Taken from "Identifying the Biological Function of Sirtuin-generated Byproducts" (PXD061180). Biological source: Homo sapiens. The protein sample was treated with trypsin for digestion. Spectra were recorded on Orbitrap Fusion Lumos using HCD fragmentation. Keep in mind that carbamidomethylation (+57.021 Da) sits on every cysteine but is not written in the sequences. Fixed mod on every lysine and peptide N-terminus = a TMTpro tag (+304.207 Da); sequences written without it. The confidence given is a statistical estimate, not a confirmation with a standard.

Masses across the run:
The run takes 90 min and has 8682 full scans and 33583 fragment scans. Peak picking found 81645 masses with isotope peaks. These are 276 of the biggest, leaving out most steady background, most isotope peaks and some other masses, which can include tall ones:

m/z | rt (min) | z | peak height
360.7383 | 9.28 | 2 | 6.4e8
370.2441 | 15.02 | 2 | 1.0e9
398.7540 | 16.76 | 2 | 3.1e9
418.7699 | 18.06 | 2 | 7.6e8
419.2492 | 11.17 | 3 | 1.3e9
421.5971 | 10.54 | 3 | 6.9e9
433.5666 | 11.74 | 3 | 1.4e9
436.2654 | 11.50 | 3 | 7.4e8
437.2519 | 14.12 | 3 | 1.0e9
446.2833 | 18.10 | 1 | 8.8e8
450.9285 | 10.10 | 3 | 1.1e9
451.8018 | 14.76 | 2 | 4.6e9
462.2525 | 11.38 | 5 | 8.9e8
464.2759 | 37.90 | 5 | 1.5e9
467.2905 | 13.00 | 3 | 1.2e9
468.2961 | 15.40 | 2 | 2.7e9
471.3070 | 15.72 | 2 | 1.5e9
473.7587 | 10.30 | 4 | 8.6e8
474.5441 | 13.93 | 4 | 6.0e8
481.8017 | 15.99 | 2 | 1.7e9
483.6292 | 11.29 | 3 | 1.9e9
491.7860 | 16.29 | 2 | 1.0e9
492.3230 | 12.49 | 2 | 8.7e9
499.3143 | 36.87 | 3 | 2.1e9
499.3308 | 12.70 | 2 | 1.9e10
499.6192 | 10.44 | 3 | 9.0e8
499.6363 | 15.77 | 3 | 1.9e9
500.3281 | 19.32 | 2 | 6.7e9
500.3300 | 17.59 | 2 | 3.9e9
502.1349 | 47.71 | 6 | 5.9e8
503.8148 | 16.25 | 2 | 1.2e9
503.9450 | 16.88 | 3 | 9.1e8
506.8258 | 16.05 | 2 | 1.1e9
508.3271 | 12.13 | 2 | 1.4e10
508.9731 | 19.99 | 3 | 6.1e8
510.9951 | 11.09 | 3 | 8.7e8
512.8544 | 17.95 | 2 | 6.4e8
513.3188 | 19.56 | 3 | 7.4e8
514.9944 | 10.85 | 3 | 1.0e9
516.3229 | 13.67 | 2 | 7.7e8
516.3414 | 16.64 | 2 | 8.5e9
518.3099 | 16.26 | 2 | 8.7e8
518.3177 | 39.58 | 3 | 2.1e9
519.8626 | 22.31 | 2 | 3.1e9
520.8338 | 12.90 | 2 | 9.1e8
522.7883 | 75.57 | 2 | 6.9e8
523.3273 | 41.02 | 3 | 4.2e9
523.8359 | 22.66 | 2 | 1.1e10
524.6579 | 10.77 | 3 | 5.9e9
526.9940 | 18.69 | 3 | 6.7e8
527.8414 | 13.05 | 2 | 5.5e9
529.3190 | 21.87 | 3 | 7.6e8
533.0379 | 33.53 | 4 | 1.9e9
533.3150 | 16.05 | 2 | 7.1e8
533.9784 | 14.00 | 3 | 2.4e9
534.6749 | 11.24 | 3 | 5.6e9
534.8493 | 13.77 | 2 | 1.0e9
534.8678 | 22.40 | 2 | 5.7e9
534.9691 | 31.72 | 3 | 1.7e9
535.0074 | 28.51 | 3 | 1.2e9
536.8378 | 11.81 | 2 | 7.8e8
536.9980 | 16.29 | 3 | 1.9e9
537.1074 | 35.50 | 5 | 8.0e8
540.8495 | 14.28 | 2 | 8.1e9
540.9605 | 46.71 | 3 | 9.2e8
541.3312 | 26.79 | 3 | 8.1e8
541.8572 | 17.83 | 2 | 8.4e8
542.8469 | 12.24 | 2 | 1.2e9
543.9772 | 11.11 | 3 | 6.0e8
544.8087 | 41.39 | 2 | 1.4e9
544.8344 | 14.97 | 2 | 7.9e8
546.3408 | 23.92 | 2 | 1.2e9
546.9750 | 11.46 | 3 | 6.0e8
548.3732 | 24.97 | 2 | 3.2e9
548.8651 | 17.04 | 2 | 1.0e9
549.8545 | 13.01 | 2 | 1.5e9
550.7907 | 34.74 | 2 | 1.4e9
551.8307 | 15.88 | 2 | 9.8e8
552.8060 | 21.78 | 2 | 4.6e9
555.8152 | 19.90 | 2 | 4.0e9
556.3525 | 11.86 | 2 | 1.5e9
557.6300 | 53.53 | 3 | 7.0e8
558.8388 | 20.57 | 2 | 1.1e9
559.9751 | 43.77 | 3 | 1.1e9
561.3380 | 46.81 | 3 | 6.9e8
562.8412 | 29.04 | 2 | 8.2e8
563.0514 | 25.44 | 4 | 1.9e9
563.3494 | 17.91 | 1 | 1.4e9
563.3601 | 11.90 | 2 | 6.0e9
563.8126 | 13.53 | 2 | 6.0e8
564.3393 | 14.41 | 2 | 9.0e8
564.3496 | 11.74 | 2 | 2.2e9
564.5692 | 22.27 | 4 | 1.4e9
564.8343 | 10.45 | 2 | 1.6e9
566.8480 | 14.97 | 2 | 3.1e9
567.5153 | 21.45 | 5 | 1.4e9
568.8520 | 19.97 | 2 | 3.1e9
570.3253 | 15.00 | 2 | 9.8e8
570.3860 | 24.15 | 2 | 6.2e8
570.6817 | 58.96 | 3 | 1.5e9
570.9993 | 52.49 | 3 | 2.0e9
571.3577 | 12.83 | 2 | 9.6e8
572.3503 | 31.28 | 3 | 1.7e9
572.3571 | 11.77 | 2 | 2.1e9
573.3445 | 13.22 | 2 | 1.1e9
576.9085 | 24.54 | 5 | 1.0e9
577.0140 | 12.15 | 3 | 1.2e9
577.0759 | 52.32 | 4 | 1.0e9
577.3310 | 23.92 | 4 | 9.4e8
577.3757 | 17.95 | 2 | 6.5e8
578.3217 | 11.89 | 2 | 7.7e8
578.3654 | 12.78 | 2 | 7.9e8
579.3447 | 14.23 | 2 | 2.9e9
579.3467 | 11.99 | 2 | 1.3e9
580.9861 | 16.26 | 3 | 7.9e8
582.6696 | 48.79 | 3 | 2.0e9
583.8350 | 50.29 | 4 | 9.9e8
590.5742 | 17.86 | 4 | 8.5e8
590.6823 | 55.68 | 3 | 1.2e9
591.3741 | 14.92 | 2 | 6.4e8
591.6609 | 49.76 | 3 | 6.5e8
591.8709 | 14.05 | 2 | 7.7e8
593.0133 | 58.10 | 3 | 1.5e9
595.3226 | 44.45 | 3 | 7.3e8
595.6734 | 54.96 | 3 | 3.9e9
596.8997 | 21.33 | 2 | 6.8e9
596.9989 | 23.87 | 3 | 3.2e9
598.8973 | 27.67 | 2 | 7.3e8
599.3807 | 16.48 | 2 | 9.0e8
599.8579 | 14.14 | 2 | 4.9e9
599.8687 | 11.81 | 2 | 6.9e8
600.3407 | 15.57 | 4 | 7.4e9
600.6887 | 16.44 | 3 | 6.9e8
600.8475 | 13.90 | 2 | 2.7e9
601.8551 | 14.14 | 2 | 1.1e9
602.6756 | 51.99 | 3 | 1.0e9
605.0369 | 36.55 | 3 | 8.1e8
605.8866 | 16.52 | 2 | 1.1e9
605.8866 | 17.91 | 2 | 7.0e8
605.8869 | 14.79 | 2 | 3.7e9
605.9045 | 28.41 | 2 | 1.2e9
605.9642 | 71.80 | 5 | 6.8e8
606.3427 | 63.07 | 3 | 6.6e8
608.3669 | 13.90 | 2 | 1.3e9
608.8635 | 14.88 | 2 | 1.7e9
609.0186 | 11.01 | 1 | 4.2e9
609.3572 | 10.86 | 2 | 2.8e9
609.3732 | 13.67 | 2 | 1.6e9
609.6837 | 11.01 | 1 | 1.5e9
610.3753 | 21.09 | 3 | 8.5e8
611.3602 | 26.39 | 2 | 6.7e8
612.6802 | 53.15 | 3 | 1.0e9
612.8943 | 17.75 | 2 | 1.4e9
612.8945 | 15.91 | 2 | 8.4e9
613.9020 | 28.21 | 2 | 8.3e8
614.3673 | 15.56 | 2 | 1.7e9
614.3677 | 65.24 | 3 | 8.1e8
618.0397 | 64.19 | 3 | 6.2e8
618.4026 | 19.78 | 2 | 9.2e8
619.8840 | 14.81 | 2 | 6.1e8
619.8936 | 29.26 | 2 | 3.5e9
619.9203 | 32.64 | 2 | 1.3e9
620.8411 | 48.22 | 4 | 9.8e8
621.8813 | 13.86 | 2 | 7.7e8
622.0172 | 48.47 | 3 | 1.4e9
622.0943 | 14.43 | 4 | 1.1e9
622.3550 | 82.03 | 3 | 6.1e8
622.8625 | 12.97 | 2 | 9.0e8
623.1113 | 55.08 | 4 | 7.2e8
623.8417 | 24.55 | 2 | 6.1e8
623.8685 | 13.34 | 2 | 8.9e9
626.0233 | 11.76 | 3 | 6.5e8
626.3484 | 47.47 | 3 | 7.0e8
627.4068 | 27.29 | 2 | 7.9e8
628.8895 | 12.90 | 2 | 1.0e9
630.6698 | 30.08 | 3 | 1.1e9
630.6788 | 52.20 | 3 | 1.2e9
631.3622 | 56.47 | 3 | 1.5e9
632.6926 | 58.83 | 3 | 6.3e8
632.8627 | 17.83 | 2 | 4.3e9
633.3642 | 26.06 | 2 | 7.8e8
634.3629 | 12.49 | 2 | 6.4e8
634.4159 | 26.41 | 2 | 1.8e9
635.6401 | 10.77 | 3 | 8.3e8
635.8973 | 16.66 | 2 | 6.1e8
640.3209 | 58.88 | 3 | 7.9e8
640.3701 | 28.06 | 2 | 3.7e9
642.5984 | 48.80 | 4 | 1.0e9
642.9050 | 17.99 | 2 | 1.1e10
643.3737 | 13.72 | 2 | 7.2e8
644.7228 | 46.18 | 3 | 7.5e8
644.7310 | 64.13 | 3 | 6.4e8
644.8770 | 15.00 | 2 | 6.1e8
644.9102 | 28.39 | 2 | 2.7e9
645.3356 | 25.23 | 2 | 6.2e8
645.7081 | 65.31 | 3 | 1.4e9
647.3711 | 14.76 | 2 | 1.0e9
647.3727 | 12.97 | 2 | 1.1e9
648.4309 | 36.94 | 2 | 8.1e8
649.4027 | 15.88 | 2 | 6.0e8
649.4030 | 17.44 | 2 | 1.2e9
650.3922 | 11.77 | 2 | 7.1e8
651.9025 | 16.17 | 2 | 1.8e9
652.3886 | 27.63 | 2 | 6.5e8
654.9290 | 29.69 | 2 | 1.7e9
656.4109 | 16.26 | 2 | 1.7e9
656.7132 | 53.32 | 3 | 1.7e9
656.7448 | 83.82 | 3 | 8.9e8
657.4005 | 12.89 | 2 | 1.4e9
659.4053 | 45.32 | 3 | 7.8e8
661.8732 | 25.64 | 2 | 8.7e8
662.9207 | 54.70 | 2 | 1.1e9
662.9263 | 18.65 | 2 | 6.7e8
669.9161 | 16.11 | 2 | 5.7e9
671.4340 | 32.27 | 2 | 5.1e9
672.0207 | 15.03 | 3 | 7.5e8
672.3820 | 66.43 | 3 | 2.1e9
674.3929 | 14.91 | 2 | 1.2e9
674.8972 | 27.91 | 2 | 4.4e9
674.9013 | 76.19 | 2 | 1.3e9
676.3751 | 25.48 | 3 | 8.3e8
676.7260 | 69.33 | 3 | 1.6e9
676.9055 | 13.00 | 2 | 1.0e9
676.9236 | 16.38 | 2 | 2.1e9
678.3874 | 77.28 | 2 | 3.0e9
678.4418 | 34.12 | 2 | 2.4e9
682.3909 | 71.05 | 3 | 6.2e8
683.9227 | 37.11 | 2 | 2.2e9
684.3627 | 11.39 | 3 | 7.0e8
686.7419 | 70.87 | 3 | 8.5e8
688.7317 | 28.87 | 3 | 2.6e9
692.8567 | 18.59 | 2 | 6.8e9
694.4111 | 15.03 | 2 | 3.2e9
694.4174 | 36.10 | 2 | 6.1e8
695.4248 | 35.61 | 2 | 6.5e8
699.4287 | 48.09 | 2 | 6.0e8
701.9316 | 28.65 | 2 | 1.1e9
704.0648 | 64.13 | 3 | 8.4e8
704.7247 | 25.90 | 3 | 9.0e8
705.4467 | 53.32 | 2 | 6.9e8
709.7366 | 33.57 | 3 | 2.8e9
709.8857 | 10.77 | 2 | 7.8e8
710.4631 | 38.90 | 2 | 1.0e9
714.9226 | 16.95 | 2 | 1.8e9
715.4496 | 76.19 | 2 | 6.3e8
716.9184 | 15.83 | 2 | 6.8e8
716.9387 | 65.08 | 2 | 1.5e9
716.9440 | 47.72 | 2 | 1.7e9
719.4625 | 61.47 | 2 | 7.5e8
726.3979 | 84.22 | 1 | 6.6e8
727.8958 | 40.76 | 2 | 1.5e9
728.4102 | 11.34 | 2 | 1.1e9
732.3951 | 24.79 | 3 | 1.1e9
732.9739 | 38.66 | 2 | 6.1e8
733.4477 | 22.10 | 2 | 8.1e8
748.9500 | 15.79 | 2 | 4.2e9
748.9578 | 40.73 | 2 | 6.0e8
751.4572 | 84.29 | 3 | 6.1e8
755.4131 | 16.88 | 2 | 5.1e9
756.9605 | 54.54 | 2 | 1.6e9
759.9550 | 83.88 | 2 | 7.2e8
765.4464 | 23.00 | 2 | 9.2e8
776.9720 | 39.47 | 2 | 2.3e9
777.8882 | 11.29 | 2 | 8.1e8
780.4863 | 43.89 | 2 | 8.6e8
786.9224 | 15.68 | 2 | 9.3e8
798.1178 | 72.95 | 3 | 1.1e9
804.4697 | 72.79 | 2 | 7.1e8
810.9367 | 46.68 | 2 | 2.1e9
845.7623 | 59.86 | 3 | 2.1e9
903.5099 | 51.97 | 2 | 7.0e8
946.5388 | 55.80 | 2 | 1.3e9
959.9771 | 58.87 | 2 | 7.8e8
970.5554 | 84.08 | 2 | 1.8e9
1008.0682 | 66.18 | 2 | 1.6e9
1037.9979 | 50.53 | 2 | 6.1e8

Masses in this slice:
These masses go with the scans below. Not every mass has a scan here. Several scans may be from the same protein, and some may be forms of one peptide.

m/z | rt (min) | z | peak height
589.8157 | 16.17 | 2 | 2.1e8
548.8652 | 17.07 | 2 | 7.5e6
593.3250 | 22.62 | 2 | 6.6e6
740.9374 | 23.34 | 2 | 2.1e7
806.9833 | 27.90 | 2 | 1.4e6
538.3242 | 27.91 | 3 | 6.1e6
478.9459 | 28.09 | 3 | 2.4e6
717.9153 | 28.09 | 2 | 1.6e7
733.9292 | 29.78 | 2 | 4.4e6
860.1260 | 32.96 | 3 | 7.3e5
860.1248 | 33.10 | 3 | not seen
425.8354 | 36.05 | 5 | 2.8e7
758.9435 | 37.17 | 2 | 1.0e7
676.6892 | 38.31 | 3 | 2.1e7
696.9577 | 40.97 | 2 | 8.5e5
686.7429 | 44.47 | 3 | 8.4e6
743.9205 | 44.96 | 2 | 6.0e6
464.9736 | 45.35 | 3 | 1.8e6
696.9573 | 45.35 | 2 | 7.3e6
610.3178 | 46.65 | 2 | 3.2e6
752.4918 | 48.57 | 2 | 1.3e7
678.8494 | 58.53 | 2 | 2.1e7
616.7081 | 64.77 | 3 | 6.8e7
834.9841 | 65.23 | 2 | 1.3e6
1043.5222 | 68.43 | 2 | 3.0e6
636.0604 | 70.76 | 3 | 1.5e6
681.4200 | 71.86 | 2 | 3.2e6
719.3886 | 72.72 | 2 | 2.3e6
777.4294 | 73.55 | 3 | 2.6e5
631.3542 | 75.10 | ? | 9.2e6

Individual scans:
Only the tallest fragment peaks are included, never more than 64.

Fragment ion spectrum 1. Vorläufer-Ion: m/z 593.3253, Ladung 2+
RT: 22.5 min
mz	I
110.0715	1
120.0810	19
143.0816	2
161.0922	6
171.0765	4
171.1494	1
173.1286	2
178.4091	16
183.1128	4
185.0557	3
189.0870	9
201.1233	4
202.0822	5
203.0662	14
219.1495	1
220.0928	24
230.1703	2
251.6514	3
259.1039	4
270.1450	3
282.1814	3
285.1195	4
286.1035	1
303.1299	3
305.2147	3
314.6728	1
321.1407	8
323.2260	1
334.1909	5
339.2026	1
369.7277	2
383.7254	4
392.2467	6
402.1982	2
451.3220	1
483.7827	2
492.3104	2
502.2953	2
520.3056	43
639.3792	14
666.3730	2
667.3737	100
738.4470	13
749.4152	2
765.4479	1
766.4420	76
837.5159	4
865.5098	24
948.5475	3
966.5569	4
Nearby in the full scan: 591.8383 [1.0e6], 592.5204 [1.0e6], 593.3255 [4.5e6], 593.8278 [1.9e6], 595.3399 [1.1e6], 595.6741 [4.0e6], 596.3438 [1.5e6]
Proposed peptides: {"SQFVVTSN": "very strong"}
Labelled peaks:
667.3737: b3
766.4420: b4
520.3056: b2
865.5098: b5
220.0928: y2
120.0810: imm F
639.3792: a3
203.0662: y2-NH3
738.4470: a4
189.0870: int. TS
321.1407: y3
392.2467: b1
161.0922: int. TS-CO
202.0822: y2-H2O
201.1233: int. VT
171.0765: int. TS-H2O
966.5569: b6
183.1128: int. VT-H2O
837.5159: a5
303.1299: y3-H2O
305.2147: tag ion
948.5475: b6-H2O
502.2953: b2-H2O
402.1982: y4-H2O
749.4152: b4-NH3
492.3104: a2
173.1286: int. VT-CO

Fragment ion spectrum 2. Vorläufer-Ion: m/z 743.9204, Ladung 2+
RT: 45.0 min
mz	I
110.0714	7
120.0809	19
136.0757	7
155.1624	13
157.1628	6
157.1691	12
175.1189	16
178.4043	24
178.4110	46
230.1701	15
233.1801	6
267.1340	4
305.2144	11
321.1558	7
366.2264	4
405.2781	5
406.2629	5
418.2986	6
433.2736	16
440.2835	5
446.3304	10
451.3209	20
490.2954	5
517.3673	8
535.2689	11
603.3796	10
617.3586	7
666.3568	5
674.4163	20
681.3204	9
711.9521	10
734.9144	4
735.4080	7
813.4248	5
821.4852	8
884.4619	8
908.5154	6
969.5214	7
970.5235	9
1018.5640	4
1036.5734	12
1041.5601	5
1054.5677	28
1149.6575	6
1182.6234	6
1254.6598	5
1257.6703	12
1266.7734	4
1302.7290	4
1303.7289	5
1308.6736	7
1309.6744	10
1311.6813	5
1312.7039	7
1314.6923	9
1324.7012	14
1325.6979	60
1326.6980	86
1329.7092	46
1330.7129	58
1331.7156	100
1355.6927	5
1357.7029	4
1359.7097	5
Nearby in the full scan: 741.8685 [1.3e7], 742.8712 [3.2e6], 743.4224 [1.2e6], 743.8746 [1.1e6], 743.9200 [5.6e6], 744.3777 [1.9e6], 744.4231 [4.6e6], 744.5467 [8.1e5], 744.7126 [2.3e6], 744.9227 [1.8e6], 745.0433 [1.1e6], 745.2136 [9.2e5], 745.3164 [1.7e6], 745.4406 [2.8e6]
Proposed peptides: {"QGLAFSQIYR": "very strong"}
Labelled peaks:
1054.5677: y9
674.4163: b4
120.0809: imm F
433.2736: b1
175.1189: y1
1036.5734: b7
305.2144: tag ion
603.3796: b3
821.4852: b5
884.4619: y7
136.0757: imm Y
735.4080: precursor-NH3^2+
321.1558: y2-NH3
908.5154: b6
1149.6575: b8
813.4248: y6
490.2954: b2
666.3568: y5
405.2781: a1
1018.5640: b7-H2O
734.9144: precursor-H2O^2+

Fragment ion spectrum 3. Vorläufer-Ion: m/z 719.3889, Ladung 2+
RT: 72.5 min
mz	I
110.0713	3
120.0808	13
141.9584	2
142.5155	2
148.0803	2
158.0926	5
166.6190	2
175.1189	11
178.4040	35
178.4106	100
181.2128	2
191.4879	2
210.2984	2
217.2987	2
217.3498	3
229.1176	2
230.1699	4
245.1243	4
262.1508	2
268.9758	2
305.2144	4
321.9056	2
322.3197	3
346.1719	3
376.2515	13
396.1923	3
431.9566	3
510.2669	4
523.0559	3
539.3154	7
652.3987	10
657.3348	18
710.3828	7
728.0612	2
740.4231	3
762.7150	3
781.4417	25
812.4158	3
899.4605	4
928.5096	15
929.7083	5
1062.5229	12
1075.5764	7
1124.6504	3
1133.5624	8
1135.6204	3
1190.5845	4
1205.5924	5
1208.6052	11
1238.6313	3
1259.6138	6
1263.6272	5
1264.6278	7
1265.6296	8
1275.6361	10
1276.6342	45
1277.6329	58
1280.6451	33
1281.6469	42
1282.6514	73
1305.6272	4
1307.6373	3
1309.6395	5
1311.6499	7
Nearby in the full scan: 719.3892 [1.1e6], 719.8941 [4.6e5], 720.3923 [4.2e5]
Proposed peptides: {"AYLEFFTSR": "very strong"}
Labelled peaks:
781.4417: b4
657.3348: y5
928.5096: b5
120.0808: imm F
376.2515: b1
1062.5229: y8
175.1189: y1
652.3987: b3
1075.5764: b6
539.3154: b2
710.3828: precursor-H2O^2+
158.0926: y1-NH3
245.1243: y2-NH3
899.4605: y7
510.2669: y4
305.2144: tag ion
396.1923: int. FFT
346.1719: y3-NH3
262.1508: y2

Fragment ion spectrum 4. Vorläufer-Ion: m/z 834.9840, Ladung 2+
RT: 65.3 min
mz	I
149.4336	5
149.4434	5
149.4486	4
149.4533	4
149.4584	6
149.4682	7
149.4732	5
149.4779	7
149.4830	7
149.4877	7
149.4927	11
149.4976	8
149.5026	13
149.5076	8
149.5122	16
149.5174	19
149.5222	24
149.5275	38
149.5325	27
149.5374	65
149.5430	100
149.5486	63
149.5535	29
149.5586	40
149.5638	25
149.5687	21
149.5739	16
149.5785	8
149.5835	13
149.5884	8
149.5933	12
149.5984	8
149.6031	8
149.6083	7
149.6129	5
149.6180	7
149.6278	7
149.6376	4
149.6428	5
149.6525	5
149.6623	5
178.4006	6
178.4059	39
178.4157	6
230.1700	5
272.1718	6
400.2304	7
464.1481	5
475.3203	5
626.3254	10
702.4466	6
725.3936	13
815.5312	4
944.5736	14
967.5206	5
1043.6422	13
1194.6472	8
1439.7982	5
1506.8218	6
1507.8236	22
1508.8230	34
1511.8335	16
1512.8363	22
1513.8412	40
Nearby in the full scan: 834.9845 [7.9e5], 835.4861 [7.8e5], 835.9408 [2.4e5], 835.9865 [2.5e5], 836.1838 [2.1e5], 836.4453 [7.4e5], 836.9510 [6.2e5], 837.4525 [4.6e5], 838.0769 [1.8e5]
Proposed peptides: {"GLGGLLEVPEQPR": "strong"}
Labelled peaks:
944.5736: b7
725.3936: y6
1043.6422: b8
626.3254: y5
1194.6472: y11
400.2304: y3
702.4466: b5
272.1718: y2
475.3203: b2
967.5206: y8
815.5312: b6

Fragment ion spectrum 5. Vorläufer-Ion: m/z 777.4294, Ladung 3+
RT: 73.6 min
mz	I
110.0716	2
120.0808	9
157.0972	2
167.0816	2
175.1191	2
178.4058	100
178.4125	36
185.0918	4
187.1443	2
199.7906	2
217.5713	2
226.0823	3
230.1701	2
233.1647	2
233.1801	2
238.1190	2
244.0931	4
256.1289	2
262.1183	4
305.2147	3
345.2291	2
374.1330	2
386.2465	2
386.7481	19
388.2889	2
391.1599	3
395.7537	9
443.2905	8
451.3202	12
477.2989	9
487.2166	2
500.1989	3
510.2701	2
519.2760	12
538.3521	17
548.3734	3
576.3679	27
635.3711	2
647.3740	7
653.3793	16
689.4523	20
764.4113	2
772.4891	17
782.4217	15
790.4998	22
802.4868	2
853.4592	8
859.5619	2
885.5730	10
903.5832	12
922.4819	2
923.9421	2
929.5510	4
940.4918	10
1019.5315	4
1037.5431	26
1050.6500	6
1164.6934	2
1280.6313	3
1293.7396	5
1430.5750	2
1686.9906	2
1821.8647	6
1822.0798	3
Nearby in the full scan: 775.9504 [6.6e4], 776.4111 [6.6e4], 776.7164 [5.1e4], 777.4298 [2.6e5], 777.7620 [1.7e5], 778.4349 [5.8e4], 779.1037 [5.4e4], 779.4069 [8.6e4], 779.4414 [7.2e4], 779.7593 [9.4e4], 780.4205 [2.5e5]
Proposed peptides: {"TAVITLFNEPSAEDSK": "very strong"}
Labelled peaks:
576.3679: b3
1037.5431: y7
790.4998: b5
689.4523: b4
538.3521: y2
772.4891: b5-H2O
653.3793: y3
782.4217: y4
903.5832: b6
519.2760: y7^2+
451.3202: y1
885.5730: b6-H2O
940.4918: y6
477.2989: b2
120.0808: imm F
853.4592: y5
1050.6500: b7
1293.7396: b9
262.1183: int. FN
1019.5315: y7-H2O
185.0918: int. PS
244.0931: int. NE
305.2147: tag ion
548.3734: a3
226.0823: int. NE-H2O
1280.6313: y9
500.1989: int. PSAED
391.1599: int. FNE
635.3711: y3-H2O
1164.6934: b8
764.4113: y4-H2O
167.0816: int. PS-H2O
510.2701: y7-H2O^2+
157.0972: int. PS-CO
256.1289: int. PSA
922.4819: y6-H2O
238.1190: int. PSA-H2O

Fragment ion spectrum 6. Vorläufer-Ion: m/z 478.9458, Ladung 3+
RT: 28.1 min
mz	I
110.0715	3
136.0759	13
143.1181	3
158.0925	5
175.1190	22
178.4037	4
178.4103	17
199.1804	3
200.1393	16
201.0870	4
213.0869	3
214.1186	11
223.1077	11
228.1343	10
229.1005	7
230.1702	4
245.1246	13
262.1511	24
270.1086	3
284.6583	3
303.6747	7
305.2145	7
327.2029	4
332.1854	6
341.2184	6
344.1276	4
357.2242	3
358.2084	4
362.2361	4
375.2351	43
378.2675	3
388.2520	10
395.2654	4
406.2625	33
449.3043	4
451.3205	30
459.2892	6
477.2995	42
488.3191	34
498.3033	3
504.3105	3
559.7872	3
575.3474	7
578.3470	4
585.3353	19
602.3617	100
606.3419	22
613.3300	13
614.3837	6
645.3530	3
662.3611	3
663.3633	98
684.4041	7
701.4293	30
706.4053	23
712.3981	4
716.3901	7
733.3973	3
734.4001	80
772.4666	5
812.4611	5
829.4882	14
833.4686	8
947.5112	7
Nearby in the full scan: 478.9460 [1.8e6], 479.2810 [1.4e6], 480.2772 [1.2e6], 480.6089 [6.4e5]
Proposed peptides: {"TAEGAVNLISR": "very strong"}
Labelled peaks:
602.3617: y5
663.3633: b4
734.4001: b5
375.2351: y3
477.2995: b2
488.3191: y4
406.2625: b1
701.4293: y6
262.1511: y2
706.4053: a5
175.1190: y1
606.3419: b3
585.3353: y5-NH3
200.1393: int. NL-CO
829.4882: y8
245.1246: y2-NH3
214.1186: int. VN
228.1343: int. NL
833.4686: b6
947.5112: b7
305.2145: tag ion
716.3901: b5-H2O
684.4041: y6-NH3
459.2892: b2-H2O
341.2184: int. NLI
158.0925: y1-NH3
772.4666: y7
812.4611: y8-NH3
578.3470: a3
449.3043: a2
327.2029: int. VNL
358.2084: y3-NH3
201.0870: int. AE
645.3530: b4-H2O
357.2242: y3-H2O
378.2675: a1

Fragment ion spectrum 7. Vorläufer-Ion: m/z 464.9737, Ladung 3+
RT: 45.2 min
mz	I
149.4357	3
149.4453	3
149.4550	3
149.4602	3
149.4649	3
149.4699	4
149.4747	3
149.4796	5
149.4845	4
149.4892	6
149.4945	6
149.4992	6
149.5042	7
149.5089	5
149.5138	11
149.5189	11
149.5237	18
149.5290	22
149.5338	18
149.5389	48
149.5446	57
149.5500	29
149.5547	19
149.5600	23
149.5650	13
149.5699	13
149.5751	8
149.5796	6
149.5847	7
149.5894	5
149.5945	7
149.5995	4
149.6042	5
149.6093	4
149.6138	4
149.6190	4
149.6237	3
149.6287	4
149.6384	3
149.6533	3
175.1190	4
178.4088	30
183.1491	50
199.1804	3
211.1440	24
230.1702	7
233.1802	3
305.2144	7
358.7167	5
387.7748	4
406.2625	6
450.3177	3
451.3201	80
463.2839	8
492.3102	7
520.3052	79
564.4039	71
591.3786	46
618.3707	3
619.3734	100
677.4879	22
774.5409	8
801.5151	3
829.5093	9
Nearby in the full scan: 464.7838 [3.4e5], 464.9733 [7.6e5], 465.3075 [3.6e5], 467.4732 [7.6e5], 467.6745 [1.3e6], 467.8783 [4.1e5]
Proposed peptides: {"TGGVPLIK": "strong", "TGGVPILK": "very weak"}
Mass alone cannot separate the I and L versions.
Labelled peaks for the leading candidate:
619.3734: b4
451.3201: y1
520.3052: b3
564.4039: y2
591.3786: a4
677.4879: y3
829.5093: b6
463.2839: b2
774.5409: y4
492.3102: a3
305.2144: tag ion
406.2625: b1
387.7748: y4^2+
801.5151: a6

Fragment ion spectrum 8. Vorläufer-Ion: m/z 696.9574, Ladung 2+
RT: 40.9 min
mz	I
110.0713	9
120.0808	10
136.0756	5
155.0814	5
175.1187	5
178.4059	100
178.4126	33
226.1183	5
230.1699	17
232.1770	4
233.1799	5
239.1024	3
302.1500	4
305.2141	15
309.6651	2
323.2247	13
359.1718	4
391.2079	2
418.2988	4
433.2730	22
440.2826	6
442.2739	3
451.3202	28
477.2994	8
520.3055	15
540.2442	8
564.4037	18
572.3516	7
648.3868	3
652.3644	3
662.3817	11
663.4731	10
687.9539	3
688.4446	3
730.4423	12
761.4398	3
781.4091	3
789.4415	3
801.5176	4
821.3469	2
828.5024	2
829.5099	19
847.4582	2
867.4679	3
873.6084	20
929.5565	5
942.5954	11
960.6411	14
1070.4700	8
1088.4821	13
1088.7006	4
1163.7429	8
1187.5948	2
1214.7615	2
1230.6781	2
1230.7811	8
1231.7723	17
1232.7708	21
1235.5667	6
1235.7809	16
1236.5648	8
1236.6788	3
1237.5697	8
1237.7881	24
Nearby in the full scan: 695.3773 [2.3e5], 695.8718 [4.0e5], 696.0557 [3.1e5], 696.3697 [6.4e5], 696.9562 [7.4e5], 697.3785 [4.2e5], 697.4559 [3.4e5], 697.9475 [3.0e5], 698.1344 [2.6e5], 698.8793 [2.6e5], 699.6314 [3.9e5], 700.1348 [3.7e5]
Proposed peptides: {"QSPLVLK": "strong"}
Labelled peaks:
451.3202: y1
433.2730: b1
873.6084: y5
829.5099: b5
564.4037: y2
520.3055: b2
305.2141: tag ion
960.6411: y6
730.4423: b4
942.5954: b6
663.4731: y3
801.5176: a5
688.4446: precursor-NH3^2+
687.9539: precursor-H2O^2+

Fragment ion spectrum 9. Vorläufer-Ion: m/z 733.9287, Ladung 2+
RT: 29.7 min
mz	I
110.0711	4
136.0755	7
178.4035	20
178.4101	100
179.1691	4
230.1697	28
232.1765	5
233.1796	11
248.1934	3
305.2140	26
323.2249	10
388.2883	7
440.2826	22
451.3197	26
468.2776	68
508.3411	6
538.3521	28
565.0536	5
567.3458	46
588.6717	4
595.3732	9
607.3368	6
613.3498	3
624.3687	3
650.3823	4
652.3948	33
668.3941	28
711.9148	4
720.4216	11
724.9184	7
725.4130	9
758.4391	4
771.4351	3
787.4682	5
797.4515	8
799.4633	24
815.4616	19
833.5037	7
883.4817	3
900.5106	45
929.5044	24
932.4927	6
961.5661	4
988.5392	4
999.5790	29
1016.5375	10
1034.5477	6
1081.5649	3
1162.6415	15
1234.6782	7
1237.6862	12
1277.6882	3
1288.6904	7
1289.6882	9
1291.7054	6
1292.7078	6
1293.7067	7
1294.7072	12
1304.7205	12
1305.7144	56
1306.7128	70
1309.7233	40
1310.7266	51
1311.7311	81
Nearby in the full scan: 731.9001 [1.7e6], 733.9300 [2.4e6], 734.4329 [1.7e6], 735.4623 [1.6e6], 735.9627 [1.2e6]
Proposed peptides: {"YVTFNSK": "very strong"}
Labelled peaks:
468.2776: b1
567.3458: b2
900.5106: y5
652.3948: y3
999.5790: y6
538.3521: y2
668.3941: b3
305.2140: tag ion
451.3197: y1
929.5044: b5
799.4633: y4
440.2826: a1
815.4616: b4
1016.5375: b6
725.4130: precursor-NH3^2+
797.4515: b4-H2O
136.0755: imm Y
724.9184: precursor-H2O^2+
787.4682: a4
650.3823: b3-H2O
988.5392: a6
883.4817: y5-NH3

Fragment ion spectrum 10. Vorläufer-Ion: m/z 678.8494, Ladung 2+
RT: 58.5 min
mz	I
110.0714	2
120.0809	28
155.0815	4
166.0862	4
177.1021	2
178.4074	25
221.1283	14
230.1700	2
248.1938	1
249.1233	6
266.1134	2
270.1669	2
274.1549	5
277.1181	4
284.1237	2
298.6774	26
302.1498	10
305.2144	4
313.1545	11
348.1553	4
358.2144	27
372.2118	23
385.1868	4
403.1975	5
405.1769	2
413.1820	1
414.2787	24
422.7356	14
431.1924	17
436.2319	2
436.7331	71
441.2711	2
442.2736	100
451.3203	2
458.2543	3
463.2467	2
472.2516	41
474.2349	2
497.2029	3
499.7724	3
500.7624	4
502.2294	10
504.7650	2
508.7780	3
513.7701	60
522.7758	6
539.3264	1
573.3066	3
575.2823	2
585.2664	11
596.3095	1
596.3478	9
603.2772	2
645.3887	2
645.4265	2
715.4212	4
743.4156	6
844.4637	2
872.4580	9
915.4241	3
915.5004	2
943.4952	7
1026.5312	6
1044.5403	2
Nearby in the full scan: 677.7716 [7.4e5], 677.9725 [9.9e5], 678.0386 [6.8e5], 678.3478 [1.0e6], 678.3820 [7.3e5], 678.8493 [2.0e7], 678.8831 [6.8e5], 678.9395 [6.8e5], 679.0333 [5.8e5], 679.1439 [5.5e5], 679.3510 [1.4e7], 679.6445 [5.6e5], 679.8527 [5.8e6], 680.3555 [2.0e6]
Proposed peptides: {"HPGFEATFF": "very strong"}
Labelled peaks:
442.2736: b1
436.7331: b5^2+
513.7701: b7-H2O^2+
472.2516: b6^2+
120.0809: imm F
414.2787: a1
372.2118: b4^2+
431.1924: int. PGFE
221.1283: int. TF-CO
313.1545: y2
502.2294: int. PGFEA
302.1498: int. PGF
596.3478: b3
872.4580: b5
943.4952: b6
522.7758: b7^2+
743.4156: b4
249.1233: int. TF
1026.5312: b7-H2O
277.1181: int. FE
155.0815: int. PG
348.1553: int. FEA
305.2144: tag ion
166.0862: y1
715.4212: a4
915.4241: y8
603.2772: int. PGFEAT
1044.5403: b7
463.2467: b6-H2O^2+
915.5004: a6
405.1769: int. GFEA
844.4637: a5
110.0714: imm H
596.3095: b8^2+
539.3264: b2

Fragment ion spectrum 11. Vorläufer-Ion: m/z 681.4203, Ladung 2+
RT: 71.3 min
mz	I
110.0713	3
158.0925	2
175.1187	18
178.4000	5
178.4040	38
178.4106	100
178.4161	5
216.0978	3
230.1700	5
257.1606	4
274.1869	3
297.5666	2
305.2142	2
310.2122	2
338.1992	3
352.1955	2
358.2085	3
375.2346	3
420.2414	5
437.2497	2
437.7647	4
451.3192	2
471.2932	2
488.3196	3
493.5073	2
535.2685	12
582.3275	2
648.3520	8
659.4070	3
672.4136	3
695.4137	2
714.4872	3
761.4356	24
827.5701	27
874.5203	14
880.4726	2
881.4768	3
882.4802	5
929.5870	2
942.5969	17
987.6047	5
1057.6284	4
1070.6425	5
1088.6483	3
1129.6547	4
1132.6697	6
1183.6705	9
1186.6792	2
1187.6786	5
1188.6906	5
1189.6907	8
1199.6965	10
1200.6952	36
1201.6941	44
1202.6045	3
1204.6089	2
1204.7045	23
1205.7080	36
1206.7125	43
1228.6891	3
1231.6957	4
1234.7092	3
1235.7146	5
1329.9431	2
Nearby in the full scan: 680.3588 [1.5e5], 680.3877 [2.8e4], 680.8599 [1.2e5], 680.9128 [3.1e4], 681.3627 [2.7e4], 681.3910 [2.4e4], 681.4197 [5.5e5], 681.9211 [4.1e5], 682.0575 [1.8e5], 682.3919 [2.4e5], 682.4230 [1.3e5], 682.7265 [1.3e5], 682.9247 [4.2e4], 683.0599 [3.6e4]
Proposed peptides: {"DDILILTVR": "very strong"}
Labelled peaks:
827.5701: y7
761.4356: b4
175.1187: y1
942.5969: y8
874.5203: b5
535.2685: b2
648.3520: b3
1070.6425: b7-H2O
420.2414: b1
987.6047: b6
257.1606: y2-NH3
714.4872: y6
375.2346: y3
1088.6483: b7
672.4136: precursor-H2O^2+
274.1869: y2
358.2085: y3-NH3
488.3196: y4
305.2142: tag ion
471.2932: y4-NH3
158.0925: y1-NH3

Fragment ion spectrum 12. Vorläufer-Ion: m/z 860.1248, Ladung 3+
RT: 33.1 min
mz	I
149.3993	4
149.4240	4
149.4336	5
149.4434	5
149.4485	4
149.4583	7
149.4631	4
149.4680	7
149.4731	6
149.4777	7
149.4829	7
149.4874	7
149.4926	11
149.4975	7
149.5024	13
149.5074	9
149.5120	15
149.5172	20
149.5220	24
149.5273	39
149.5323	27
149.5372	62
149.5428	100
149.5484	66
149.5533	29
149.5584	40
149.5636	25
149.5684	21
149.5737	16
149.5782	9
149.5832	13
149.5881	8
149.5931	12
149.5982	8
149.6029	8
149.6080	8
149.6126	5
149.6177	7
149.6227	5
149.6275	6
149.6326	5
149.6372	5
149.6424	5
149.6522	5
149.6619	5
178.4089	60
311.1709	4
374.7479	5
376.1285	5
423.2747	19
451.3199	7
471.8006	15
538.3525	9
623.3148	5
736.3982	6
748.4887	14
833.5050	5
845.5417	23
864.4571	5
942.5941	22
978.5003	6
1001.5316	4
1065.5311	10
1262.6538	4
Proposed peptides: {"M(+15.99)GNLQNSPVNM(+15.99)NPPPLSK": "very strong"}
Labelled peaks:
845.5417: y5
942.5941: y6
423.2747: y5^2+
471.8006: y6^2+
748.4887: y4
1065.5311: b7
538.3525: y2
451.3199: y1
978.5003: b6
736.3982: b4
864.4571: b5
374.7479: y4^2+
623.3148: b3
1001.5316: b7-CH4SO

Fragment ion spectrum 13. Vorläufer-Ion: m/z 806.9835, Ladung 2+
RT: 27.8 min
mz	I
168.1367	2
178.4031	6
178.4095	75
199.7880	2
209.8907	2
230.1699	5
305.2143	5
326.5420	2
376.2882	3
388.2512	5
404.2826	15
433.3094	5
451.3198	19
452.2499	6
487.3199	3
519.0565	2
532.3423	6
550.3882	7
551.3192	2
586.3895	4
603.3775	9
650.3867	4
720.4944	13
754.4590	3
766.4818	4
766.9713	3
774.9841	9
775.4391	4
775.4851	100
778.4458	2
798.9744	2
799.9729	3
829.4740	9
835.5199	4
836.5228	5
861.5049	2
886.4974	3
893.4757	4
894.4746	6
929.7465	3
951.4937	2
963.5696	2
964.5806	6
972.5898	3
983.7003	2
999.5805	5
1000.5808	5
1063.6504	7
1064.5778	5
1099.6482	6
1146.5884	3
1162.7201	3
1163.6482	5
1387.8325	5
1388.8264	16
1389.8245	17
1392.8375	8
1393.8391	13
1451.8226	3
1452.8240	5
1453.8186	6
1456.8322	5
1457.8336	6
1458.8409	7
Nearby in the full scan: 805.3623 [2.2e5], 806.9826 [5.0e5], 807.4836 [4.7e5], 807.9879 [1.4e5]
Proposed peptides: {"M(+15.99)VVQDGIVK": "strong"}
Labelled peaks:
451.3198: y1
720.4944: y4
774.9841: precursor-CH4SO^2+
829.4740: b5-CH4SO
550.3882: y2
452.2499: b1
305.2143: tag ion
1000.5808: b7-CH4SO isotope
999.5805: b7-CH4SO
433.3094: y1-H2O
835.5199: y5
650.3867: b3
586.3895: b3-CH4SO
893.4757: b5
487.3199: b2-CH4SO
886.4974: b6-CH4SO
551.3192: b2
778.4458: b4

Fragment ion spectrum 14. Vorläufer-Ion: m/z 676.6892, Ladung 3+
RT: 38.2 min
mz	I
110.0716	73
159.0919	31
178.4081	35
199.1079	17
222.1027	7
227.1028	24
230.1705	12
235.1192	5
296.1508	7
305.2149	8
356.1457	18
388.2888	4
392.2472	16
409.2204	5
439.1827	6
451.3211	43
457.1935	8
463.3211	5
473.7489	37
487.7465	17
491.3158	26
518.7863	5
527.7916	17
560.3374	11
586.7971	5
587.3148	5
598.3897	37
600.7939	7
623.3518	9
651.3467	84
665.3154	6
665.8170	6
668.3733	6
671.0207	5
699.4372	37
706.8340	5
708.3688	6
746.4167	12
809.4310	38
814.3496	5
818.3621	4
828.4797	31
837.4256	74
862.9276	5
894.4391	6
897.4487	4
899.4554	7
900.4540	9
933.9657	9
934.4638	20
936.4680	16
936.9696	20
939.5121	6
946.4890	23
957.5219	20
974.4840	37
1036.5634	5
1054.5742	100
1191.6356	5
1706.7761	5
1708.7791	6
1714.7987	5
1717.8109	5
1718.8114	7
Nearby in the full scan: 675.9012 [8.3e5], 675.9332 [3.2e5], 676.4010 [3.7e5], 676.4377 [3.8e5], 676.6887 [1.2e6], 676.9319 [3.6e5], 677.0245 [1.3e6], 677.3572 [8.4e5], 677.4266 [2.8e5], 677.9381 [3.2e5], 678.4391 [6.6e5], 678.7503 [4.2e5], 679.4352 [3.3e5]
Proposed peptides: {"SVCWHPEETFK": "very strong"}
Labelled peaks:
1054.5742: y6
651.3467: b3
837.4256: b4
110.0716: imm H
451.3211: y1
809.4310: a4
598.3897: y2
699.4372: y3
974.4840: b5
828.4797: y4
159.0919: imm W
491.3158: b2
227.1028: int. PE
946.4890: a5
957.5219: y5
356.1457: int. PEE
199.1079: int. PE-CO
527.7916: y6^2+
487.7465: b5^2+
392.2472: b1
623.3518: a3
305.2149: tag ion
457.1935: int. PEET
600.7939: b7^2+
665.8170: b8^2+ isotope
939.5121: y5-H2O
665.3154: b8^2+
587.3148: y7-H2O^2+
235.1192: int. HP
518.7863: y6-H2O^2+
1191.6356: y7
706.8340: b9-H2O^2+
1036.5634: y6-H2O
463.3211: a2
671.0207: precursor-NH3^3+

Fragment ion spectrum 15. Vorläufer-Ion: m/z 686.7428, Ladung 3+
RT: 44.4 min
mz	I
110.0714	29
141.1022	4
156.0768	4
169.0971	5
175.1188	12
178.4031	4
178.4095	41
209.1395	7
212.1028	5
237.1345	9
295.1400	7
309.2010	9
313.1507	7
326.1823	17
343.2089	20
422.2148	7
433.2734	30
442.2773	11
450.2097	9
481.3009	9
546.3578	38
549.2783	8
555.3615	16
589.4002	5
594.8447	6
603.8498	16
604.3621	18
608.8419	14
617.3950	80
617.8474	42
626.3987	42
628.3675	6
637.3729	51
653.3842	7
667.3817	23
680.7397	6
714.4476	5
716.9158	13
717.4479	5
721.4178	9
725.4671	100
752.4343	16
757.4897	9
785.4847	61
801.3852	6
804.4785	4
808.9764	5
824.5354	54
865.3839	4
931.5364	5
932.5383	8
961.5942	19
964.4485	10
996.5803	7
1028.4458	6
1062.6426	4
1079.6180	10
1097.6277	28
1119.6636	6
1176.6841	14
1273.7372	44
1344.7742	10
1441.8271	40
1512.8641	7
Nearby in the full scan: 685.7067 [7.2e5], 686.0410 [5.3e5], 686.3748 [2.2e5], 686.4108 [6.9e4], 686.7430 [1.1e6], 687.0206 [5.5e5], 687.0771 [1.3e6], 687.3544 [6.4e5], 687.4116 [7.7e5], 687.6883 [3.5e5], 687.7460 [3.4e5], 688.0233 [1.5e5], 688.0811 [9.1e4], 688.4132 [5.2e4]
Proposed peptides: {"QLAPAPGGTHVVALVPAR": "very strong"}
Labelled peaks:
725.4671: y7
617.3950: b3
785.4847: b5
824.5354: y8
637.3729: y13^2+
1273.7372: y13
617.8474: b10^2+
626.3987: y6
1441.8271: y15
546.3578: b2
433.2734: b1
110.0714: imm H
1097.6277: b9
667.3817: b11^2+
343.2089: y3
961.5942: y9
326.1823: y3-NH3
555.3615: y5
752.4343: b13^2+
608.8419: b10-H2O^2+
1176.6841: y12
716.9158: b12^2+
175.1188: y1
442.2773: y4
1344.7742: y14
1079.6180: b9-H2O
450.2097: int. PGGTH
481.3009: y9^2+
237.1345: int. HV
721.4178: y15^2+
757.4897: a5
549.2783: int. PGGTHV
209.1395: int. HV-CO
1512.8641: y16
313.1507: int. PGGT
996.5803: b8
1119.6636: y11
680.7397: precursor-H2O^3+
628.3675: y13-H2O^2+
714.4476: b4
169.0971: int. AP
589.4002: a3
808.9764: b14^2+
212.1028: int. PGG
141.1022: int. AP-CO
804.4785: y17-H2O^2+
1062.6426: y10

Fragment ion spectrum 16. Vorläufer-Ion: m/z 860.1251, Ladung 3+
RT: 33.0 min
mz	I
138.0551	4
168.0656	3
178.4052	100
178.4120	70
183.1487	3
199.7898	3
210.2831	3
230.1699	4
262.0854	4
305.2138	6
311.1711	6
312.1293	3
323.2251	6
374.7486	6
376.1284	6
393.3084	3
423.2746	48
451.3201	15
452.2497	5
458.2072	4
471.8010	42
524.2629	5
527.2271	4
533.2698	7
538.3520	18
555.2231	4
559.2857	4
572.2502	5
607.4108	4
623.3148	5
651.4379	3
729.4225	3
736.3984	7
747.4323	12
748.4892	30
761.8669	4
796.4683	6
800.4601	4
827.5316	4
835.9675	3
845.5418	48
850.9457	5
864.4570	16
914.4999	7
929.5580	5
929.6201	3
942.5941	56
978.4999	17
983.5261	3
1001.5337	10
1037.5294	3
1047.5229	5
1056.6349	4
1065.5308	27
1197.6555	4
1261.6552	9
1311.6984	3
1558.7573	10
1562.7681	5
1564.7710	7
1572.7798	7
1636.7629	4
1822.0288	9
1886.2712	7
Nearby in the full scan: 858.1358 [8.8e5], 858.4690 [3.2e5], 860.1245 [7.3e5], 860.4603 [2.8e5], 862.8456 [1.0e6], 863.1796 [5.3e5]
The same precursor as scan 12 and at about the same time. Shared peaks include that scan's y1, y2, y4, y4^2+, y5, y5^2+, y6 and y6^2+.
Proposed peptides: {"M(+15.99)GNLQNSPVNM(+15.99)NPPPLSK": "very strong"}
Labelled peaks:
942.5941: y6
845.5418: y5
423.2746: y5^2+
471.8010: y6^2+
748.4892: y4
1065.5308: b7
538.3520: y2
978.4999: b6
864.4570: b5
451.3201: y1
1001.5337: b7-CH4SO
1261.6552: b9
1572.7798: b12-CH4SO
736.3984: b4
914.4999: b6-CH4SO
376.1284: int. NM(+15.99)N
311.1711: int. PVN
305.2138: tag ion
374.7486: y4^2+
1047.5229: b7-H2O
572.2502: int. PVNM(+15.99)N
623.3148: b3
452.2497: b1
1197.6555: b9-CH4SO
800.4601: b5-CH4SO
1636.7629: b12
1056.6349: y7
458.2072: int. PVNM(+15.99)
262.0854: int. NM(+15.99)
827.5316: y5-H2O
651.4379: y3
1311.6984: b10-CH4SO

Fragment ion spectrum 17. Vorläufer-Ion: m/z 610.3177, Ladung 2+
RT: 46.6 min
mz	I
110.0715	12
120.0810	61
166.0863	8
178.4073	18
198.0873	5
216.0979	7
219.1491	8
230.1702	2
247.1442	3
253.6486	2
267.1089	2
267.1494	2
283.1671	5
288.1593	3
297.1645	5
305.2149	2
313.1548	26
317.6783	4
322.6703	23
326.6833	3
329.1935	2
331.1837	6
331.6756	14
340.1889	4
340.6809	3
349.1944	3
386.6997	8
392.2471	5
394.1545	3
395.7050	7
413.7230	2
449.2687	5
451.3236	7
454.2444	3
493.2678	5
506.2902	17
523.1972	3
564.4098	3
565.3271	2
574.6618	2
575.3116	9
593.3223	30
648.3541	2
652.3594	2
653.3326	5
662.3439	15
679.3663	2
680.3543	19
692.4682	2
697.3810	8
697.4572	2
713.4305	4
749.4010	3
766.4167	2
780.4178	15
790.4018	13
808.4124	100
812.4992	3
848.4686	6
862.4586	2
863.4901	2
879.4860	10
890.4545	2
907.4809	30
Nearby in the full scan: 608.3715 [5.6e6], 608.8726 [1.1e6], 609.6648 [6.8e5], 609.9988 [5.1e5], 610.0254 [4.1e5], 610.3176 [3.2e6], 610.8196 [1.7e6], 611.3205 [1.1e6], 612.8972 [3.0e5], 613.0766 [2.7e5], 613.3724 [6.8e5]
Proposed peptides: {"SGGSSQVFF": "very strong"}
Labelled peaks:
808.4124: b6
120.0810: imm F
593.3223: b4
907.4809: b7
313.1548: y2
680.3543: b5
506.2902: b3
780.4178: a6
662.3439: b5-H2O
790.4018: b6-H2O
879.4860: a7
575.3116: b4-H2O
219.1491: int. VF-CO
166.0863: y1
216.0979: int. SQ
449.2687: b2
392.2471: b1
198.0873: int. SQ-H2O
247.1442: int. VF
305.2149: tag ion
565.3271: a4
652.3594: a5
890.4545: b7-NH3

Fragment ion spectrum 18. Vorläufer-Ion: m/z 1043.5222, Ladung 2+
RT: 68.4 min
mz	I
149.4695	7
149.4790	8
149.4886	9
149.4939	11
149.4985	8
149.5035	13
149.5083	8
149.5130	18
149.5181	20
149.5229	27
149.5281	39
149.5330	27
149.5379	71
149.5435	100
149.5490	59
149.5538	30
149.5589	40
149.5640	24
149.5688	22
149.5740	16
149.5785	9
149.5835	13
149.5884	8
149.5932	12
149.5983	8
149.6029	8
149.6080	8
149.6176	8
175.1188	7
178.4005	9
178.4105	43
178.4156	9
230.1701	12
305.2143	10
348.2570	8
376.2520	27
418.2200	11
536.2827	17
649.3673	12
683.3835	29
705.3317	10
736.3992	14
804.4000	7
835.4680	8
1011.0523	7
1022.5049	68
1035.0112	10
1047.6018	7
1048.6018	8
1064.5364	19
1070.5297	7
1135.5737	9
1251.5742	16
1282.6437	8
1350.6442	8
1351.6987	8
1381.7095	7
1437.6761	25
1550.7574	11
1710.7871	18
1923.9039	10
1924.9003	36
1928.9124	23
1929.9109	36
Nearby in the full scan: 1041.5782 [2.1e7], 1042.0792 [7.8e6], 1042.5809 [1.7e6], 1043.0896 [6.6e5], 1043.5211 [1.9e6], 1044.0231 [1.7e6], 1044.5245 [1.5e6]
Proposed peptides: {"ACLSVNDAFVTGEWGR": "very strong"}
Labelled peaks:
1022.5049: y9
376.2520: b1
1437.6761: y13
1064.5364: b7
1710.7871: y15
536.2827: b2
1251.5742: y11
736.3992: b4
649.3673: b3
418.2200: y3
1550.7574: y14
305.2143: tag ion
705.3317: y6
1035.0112: precursor-NH3^2+
1135.5737: b8
1282.6437: b9
348.2570: a1
835.4680: b5
1350.6442: y12
1381.7095: b10
804.4000: y7
175.1188: y1

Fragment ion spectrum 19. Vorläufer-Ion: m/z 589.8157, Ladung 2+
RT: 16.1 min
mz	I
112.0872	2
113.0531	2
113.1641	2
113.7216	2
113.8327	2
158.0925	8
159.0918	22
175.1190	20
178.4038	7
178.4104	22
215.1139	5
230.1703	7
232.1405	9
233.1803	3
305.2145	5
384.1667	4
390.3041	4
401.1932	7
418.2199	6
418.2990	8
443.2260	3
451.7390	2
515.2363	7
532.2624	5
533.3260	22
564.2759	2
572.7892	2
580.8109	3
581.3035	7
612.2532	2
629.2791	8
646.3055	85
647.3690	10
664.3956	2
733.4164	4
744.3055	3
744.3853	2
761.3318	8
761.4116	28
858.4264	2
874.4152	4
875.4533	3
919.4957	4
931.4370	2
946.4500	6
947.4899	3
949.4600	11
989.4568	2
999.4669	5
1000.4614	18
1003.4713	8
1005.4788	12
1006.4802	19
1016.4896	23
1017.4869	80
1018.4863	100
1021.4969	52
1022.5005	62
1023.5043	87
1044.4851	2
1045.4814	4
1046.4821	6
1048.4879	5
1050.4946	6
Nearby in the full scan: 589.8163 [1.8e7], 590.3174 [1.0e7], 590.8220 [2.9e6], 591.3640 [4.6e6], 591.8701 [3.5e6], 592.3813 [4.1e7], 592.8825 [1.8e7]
Proposed peptides: {"LDNNWGR": "very strong"}
Labelled peaks:
646.3055: y5
761.4116: b4
533.3260: b2
159.0918: imm W
175.1190: y1
647.3690: b3
232.1405: y2
761.3318: y6
418.2990: b1
629.2791: y5-NH3
158.0925: y1-NH3
581.3035: precursor-NH3^2+
515.2363: y4-NH3
401.1932: y3-NH3
418.2199: y3
215.1139: y2-NH3
305.2145: tag ion
532.2624: y4
733.4164: a4
919.4957: a5
390.3041: a1
580.8109: precursor-H2O^2+
947.4899: b5
744.3055: y6-NH3
112.0872: imm R-NH3
744.3853: b4-NH3

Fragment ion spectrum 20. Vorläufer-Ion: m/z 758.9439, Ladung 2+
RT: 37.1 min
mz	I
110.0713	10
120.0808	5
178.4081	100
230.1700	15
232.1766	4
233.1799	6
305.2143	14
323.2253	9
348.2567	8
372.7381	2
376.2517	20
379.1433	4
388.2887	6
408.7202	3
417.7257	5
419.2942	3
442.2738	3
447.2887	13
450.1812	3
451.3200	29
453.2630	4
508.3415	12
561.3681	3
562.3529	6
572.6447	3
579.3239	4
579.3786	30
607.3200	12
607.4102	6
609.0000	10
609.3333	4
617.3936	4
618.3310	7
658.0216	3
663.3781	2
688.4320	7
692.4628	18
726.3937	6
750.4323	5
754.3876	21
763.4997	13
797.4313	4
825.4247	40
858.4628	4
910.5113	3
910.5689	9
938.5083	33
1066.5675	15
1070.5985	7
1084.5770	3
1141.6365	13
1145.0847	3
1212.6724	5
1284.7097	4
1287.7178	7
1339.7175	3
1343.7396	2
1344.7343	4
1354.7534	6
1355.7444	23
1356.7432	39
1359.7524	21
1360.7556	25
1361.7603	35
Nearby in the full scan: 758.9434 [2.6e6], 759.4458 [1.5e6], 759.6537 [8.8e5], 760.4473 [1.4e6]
Proposed peptides: {"AACFAIQK": "very strong"}
Labelled peaks:
825.4247: b5
938.5083: b6
579.3786: y2
451.3200: y1
754.3876: b4
376.2517: b1
692.4628: y3
1066.5675: b7
305.2143: tag ion
763.4997: y4
447.2887: b2
1141.6365: y7
607.3200: b3
910.5689: y5
348.2567: a1
1070.5985: y6
726.3937: a4
562.3529: y2-NH3
120.0808: imm F
750.4323: precursor-NH3^2+
579.3239: a3
797.4313: a5
379.1433: int. ACF
419.2942: a2
450.1812: int. ACFA
910.5113: a6
561.3681: y2-H2O

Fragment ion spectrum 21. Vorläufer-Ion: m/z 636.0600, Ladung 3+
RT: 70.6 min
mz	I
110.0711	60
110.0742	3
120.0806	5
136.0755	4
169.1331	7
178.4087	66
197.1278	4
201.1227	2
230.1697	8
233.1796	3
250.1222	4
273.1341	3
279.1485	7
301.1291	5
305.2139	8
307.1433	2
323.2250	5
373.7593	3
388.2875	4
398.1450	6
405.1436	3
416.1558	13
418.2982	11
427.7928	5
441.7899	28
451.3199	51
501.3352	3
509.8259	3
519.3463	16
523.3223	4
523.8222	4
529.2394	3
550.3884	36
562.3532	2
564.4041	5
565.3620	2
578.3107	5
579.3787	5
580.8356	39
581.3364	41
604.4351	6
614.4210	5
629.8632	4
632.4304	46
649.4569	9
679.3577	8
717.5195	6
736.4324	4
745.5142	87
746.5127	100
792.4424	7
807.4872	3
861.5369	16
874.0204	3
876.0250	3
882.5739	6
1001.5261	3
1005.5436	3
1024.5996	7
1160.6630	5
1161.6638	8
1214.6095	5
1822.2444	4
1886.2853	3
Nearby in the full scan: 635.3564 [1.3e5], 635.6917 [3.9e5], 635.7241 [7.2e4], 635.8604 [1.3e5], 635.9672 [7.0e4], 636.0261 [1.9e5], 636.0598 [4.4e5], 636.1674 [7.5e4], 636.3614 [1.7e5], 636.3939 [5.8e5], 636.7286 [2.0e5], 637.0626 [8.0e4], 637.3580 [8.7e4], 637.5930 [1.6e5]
Proposed peptides: {"LTLLHYDPVVK": "very strong"}
Labelled peaks:
746.5127: y4
745.5142: b4
110.0711: imm H
451.3199: y1
632.4304: b3
581.3364: y7^2+
580.8356: b7^2+
550.3884: y2
441.7899: b5^2+
519.3463: b2
861.5369: y5
416.1558: int. HYD
418.2982: b1
649.4569: y3
1161.6638: y7
305.2139: tag ion
169.1331: int. PV-CO
1024.5996: y6
604.4351: a3
717.5195: a4
882.5739: b5
1160.6630: b7
301.1291: int. HY
614.4210: b3-H2O
197.1278: int. PV
523.8222: b6^2+ isotope
523.3223: b6^2+
736.4324: y10-NH3^2+
136.0755: imm Y
373.7593: y4^2+
501.3352: b2-H2O
273.1341: int. HY-CO
529.2394: int. LHYD

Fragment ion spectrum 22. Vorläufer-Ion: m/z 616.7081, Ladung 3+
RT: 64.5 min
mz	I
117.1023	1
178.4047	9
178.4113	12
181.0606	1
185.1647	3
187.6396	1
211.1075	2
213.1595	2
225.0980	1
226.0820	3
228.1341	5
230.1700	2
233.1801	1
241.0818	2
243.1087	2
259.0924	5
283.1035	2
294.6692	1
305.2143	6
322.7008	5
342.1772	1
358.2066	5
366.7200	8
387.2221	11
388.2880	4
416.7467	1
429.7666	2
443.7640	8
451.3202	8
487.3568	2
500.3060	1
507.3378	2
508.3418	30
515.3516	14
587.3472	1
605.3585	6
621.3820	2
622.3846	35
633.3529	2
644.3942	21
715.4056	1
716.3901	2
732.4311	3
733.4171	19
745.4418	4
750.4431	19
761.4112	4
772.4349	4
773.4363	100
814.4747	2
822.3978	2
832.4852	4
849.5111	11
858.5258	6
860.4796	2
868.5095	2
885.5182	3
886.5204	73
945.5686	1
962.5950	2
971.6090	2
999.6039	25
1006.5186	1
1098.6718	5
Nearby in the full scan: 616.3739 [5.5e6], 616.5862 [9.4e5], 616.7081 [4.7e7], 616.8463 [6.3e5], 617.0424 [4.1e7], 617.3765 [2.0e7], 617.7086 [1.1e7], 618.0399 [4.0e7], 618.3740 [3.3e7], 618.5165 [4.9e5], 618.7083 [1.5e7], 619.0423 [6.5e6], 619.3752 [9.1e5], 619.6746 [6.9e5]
Proposed peptides: {"PIEEIIVQNGK": "very strong"}
Labelled peaks:
773.4363: b4
886.5204: b5
622.3846: y3
508.3418: y2
999.6039: b6
644.3942: b3
750.4431: y4
733.4171: y4-NH3
515.3516: b2
849.5111: y5
451.3202: y1
605.3585: y3-NH3
858.5258: a5
305.2143: tag ion
259.0924: int. EE
1098.6718: b7
228.1341: int. VQ
745.4418: a4
832.4852: y5-NH3
732.4311: y4-H2O
185.1647: int. IV-CO
243.1087: int. QN
487.3568: a2
241.0818: int. EE-H2O
971.6090: a6
868.5095: b5-H2O
213.1595: int. IV
962.5950: y6
945.5686: y6-NH3
416.7467: y5-NH3^2+
342.1772: int. VQN

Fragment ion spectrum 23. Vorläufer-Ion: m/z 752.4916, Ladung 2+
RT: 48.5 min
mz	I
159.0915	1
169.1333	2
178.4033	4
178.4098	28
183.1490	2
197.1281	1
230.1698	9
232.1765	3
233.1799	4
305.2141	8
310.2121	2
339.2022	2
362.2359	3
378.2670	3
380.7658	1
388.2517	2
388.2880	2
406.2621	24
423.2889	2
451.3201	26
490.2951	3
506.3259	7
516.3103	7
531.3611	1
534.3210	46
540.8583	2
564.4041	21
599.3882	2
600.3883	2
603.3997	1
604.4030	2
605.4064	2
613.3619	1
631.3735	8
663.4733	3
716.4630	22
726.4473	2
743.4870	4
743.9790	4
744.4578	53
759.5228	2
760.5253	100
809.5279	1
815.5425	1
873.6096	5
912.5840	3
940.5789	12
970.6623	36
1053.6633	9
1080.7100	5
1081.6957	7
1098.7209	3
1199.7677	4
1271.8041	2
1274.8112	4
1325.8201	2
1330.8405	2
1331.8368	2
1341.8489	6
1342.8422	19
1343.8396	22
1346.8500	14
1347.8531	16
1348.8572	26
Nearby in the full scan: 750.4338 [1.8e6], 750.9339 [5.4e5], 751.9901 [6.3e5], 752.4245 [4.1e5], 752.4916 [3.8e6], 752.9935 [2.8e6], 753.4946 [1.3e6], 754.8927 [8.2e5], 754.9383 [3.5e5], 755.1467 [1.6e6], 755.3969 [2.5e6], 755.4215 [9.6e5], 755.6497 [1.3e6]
Proposed peptides: {"TQPIPVLK": "very strong"}
Labelled peaks:
760.5253: y4
744.4578: b4
534.3210: b2
970.6623: y6
451.3201: y1
406.2621: b1
716.4630: a4
564.4041: y2
940.5789: b6
1053.6633: b7
305.2141: tag ion
631.3735: b3
516.3103: b2-H2O
1081.6957: y7-NH3
506.3259: a2
873.6096: y5
743.9790: precursor-NH3^2+
743.4870: precursor-H2O^2+
912.5840: a6
1098.7209: y7
378.2670: a1
663.4733: y3
726.4473: b4-H2O
310.2121: int. IPV
169.1333: int. PV-CO
339.2022: int. QPI
380.7658: y4^2+
197.1281: int. PV
613.3619: b3-H2O

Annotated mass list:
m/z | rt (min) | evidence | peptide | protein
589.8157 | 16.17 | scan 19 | LDNNWGR | LGALS3
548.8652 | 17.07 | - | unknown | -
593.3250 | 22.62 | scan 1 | SQFVVTSN | ST14
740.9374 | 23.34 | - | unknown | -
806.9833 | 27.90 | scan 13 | M(+15.99)VVQDGIVK | PRDX5
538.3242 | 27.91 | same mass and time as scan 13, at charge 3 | M(+15.99)VVQDGIVK | PRDX5
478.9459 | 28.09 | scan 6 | TAEGAVNLISR | MTHFR
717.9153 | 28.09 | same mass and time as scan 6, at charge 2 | TAEGAVNLISR | MTHFR
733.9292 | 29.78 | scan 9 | YVTFNSK | SLC38A1
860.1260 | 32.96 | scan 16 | M(+15.99)GNLQNSPVNM(+15.99)NPPPLSK | NCOA2
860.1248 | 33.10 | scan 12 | M(+15.99)GNLQNSPVNM(+15.99)NPPPLSK | NCOA2
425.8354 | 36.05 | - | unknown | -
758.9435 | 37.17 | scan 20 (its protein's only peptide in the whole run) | AACFAIQK | SPTLC1 (rests on one peptide)
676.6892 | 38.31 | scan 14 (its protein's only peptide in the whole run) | SVCWHPEETFK | NUP37 (rests on one peptide)
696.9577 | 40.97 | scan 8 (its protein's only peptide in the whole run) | QSPLVLK | MTA1 (rests on one peptide)
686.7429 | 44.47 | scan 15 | QLAPAPGGTHVVALVPAR | WDR81
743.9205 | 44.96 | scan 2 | QGLAFSQIYR | NCOA2
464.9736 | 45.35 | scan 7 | TGGVPLIK | RSBN1 (or a close relative)
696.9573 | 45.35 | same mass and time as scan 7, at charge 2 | TGGVPLIK | RSBN1 (or a close relative)
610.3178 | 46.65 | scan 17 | SGGSSQVFF | TNIK
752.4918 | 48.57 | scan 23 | TQPIPVLK | RSBN1
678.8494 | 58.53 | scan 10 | HPGFEATFF | ST14
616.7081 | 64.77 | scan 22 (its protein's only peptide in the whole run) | PIEEIIVQNGK | GDI2 (rests on one peptide)
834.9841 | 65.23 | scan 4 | GLGGLLEVPEQPR | WDR81
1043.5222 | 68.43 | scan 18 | ACLSVNDAFVTGEWGR | PRDX5
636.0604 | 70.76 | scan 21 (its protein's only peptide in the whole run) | LTLLHYDPVVK | MRPL33 (rests on one peptide)
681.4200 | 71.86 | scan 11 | DDILILTVR | SLC38A1
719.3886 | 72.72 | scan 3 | AYLEFFTSR | MTHFR
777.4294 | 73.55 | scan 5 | TAVITLFNEPSAEDSK | EXOSC10
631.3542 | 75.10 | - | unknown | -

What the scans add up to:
- Scans 1 and 10: 2 peptides of Suppressor of tumorigenicity 14 protein (ST14, Q9Y5Y6). These scans cover residues 324-332 and 414-421 of its 855 residues.
- Scans 2, 12 and 16: 2 peptides of Nuclear receptor coactivator 2 (NCOA2, Q15596). These scans cover residues 329-338 and 559-576 of its 1464 residues.
- Scans 3 and 6: 2 peptides of Methylenetetrahydrofolate reductase (NADPH) (MTHFR, P42898). These scans cover residues 69-79 and 511-519 of its 656 residues.
- Scans 4 and 15: 2 peptides of WD repeat-containing protein 81 (WDR81, Q562E7). These scans cover residues 44-61 and 744-756 of its 1941 residues.
- Scans 7 and 23: 2 peptides of Lysine-specific demethylase 9 (RSBN1, Q5VWQ0). These scans cover residues 223-230 and 774-781 of its 802 residues. 1 of the peptides could also come from a close relative.
- Scans 9 and 11: 2 peptides of Sodium-coupled neutral amino acid symporter 1 (SLC38A1, Q9H2H9). These scans cover residues 268-274 and 349-357 of its 487 residues.
- Scans 13 and 18: 2 peptides of Peroxiredoxin-5, mitochondrial (PRDX5, P30044). These scans cover residues 124-139 and 183-191 of its 214 residues.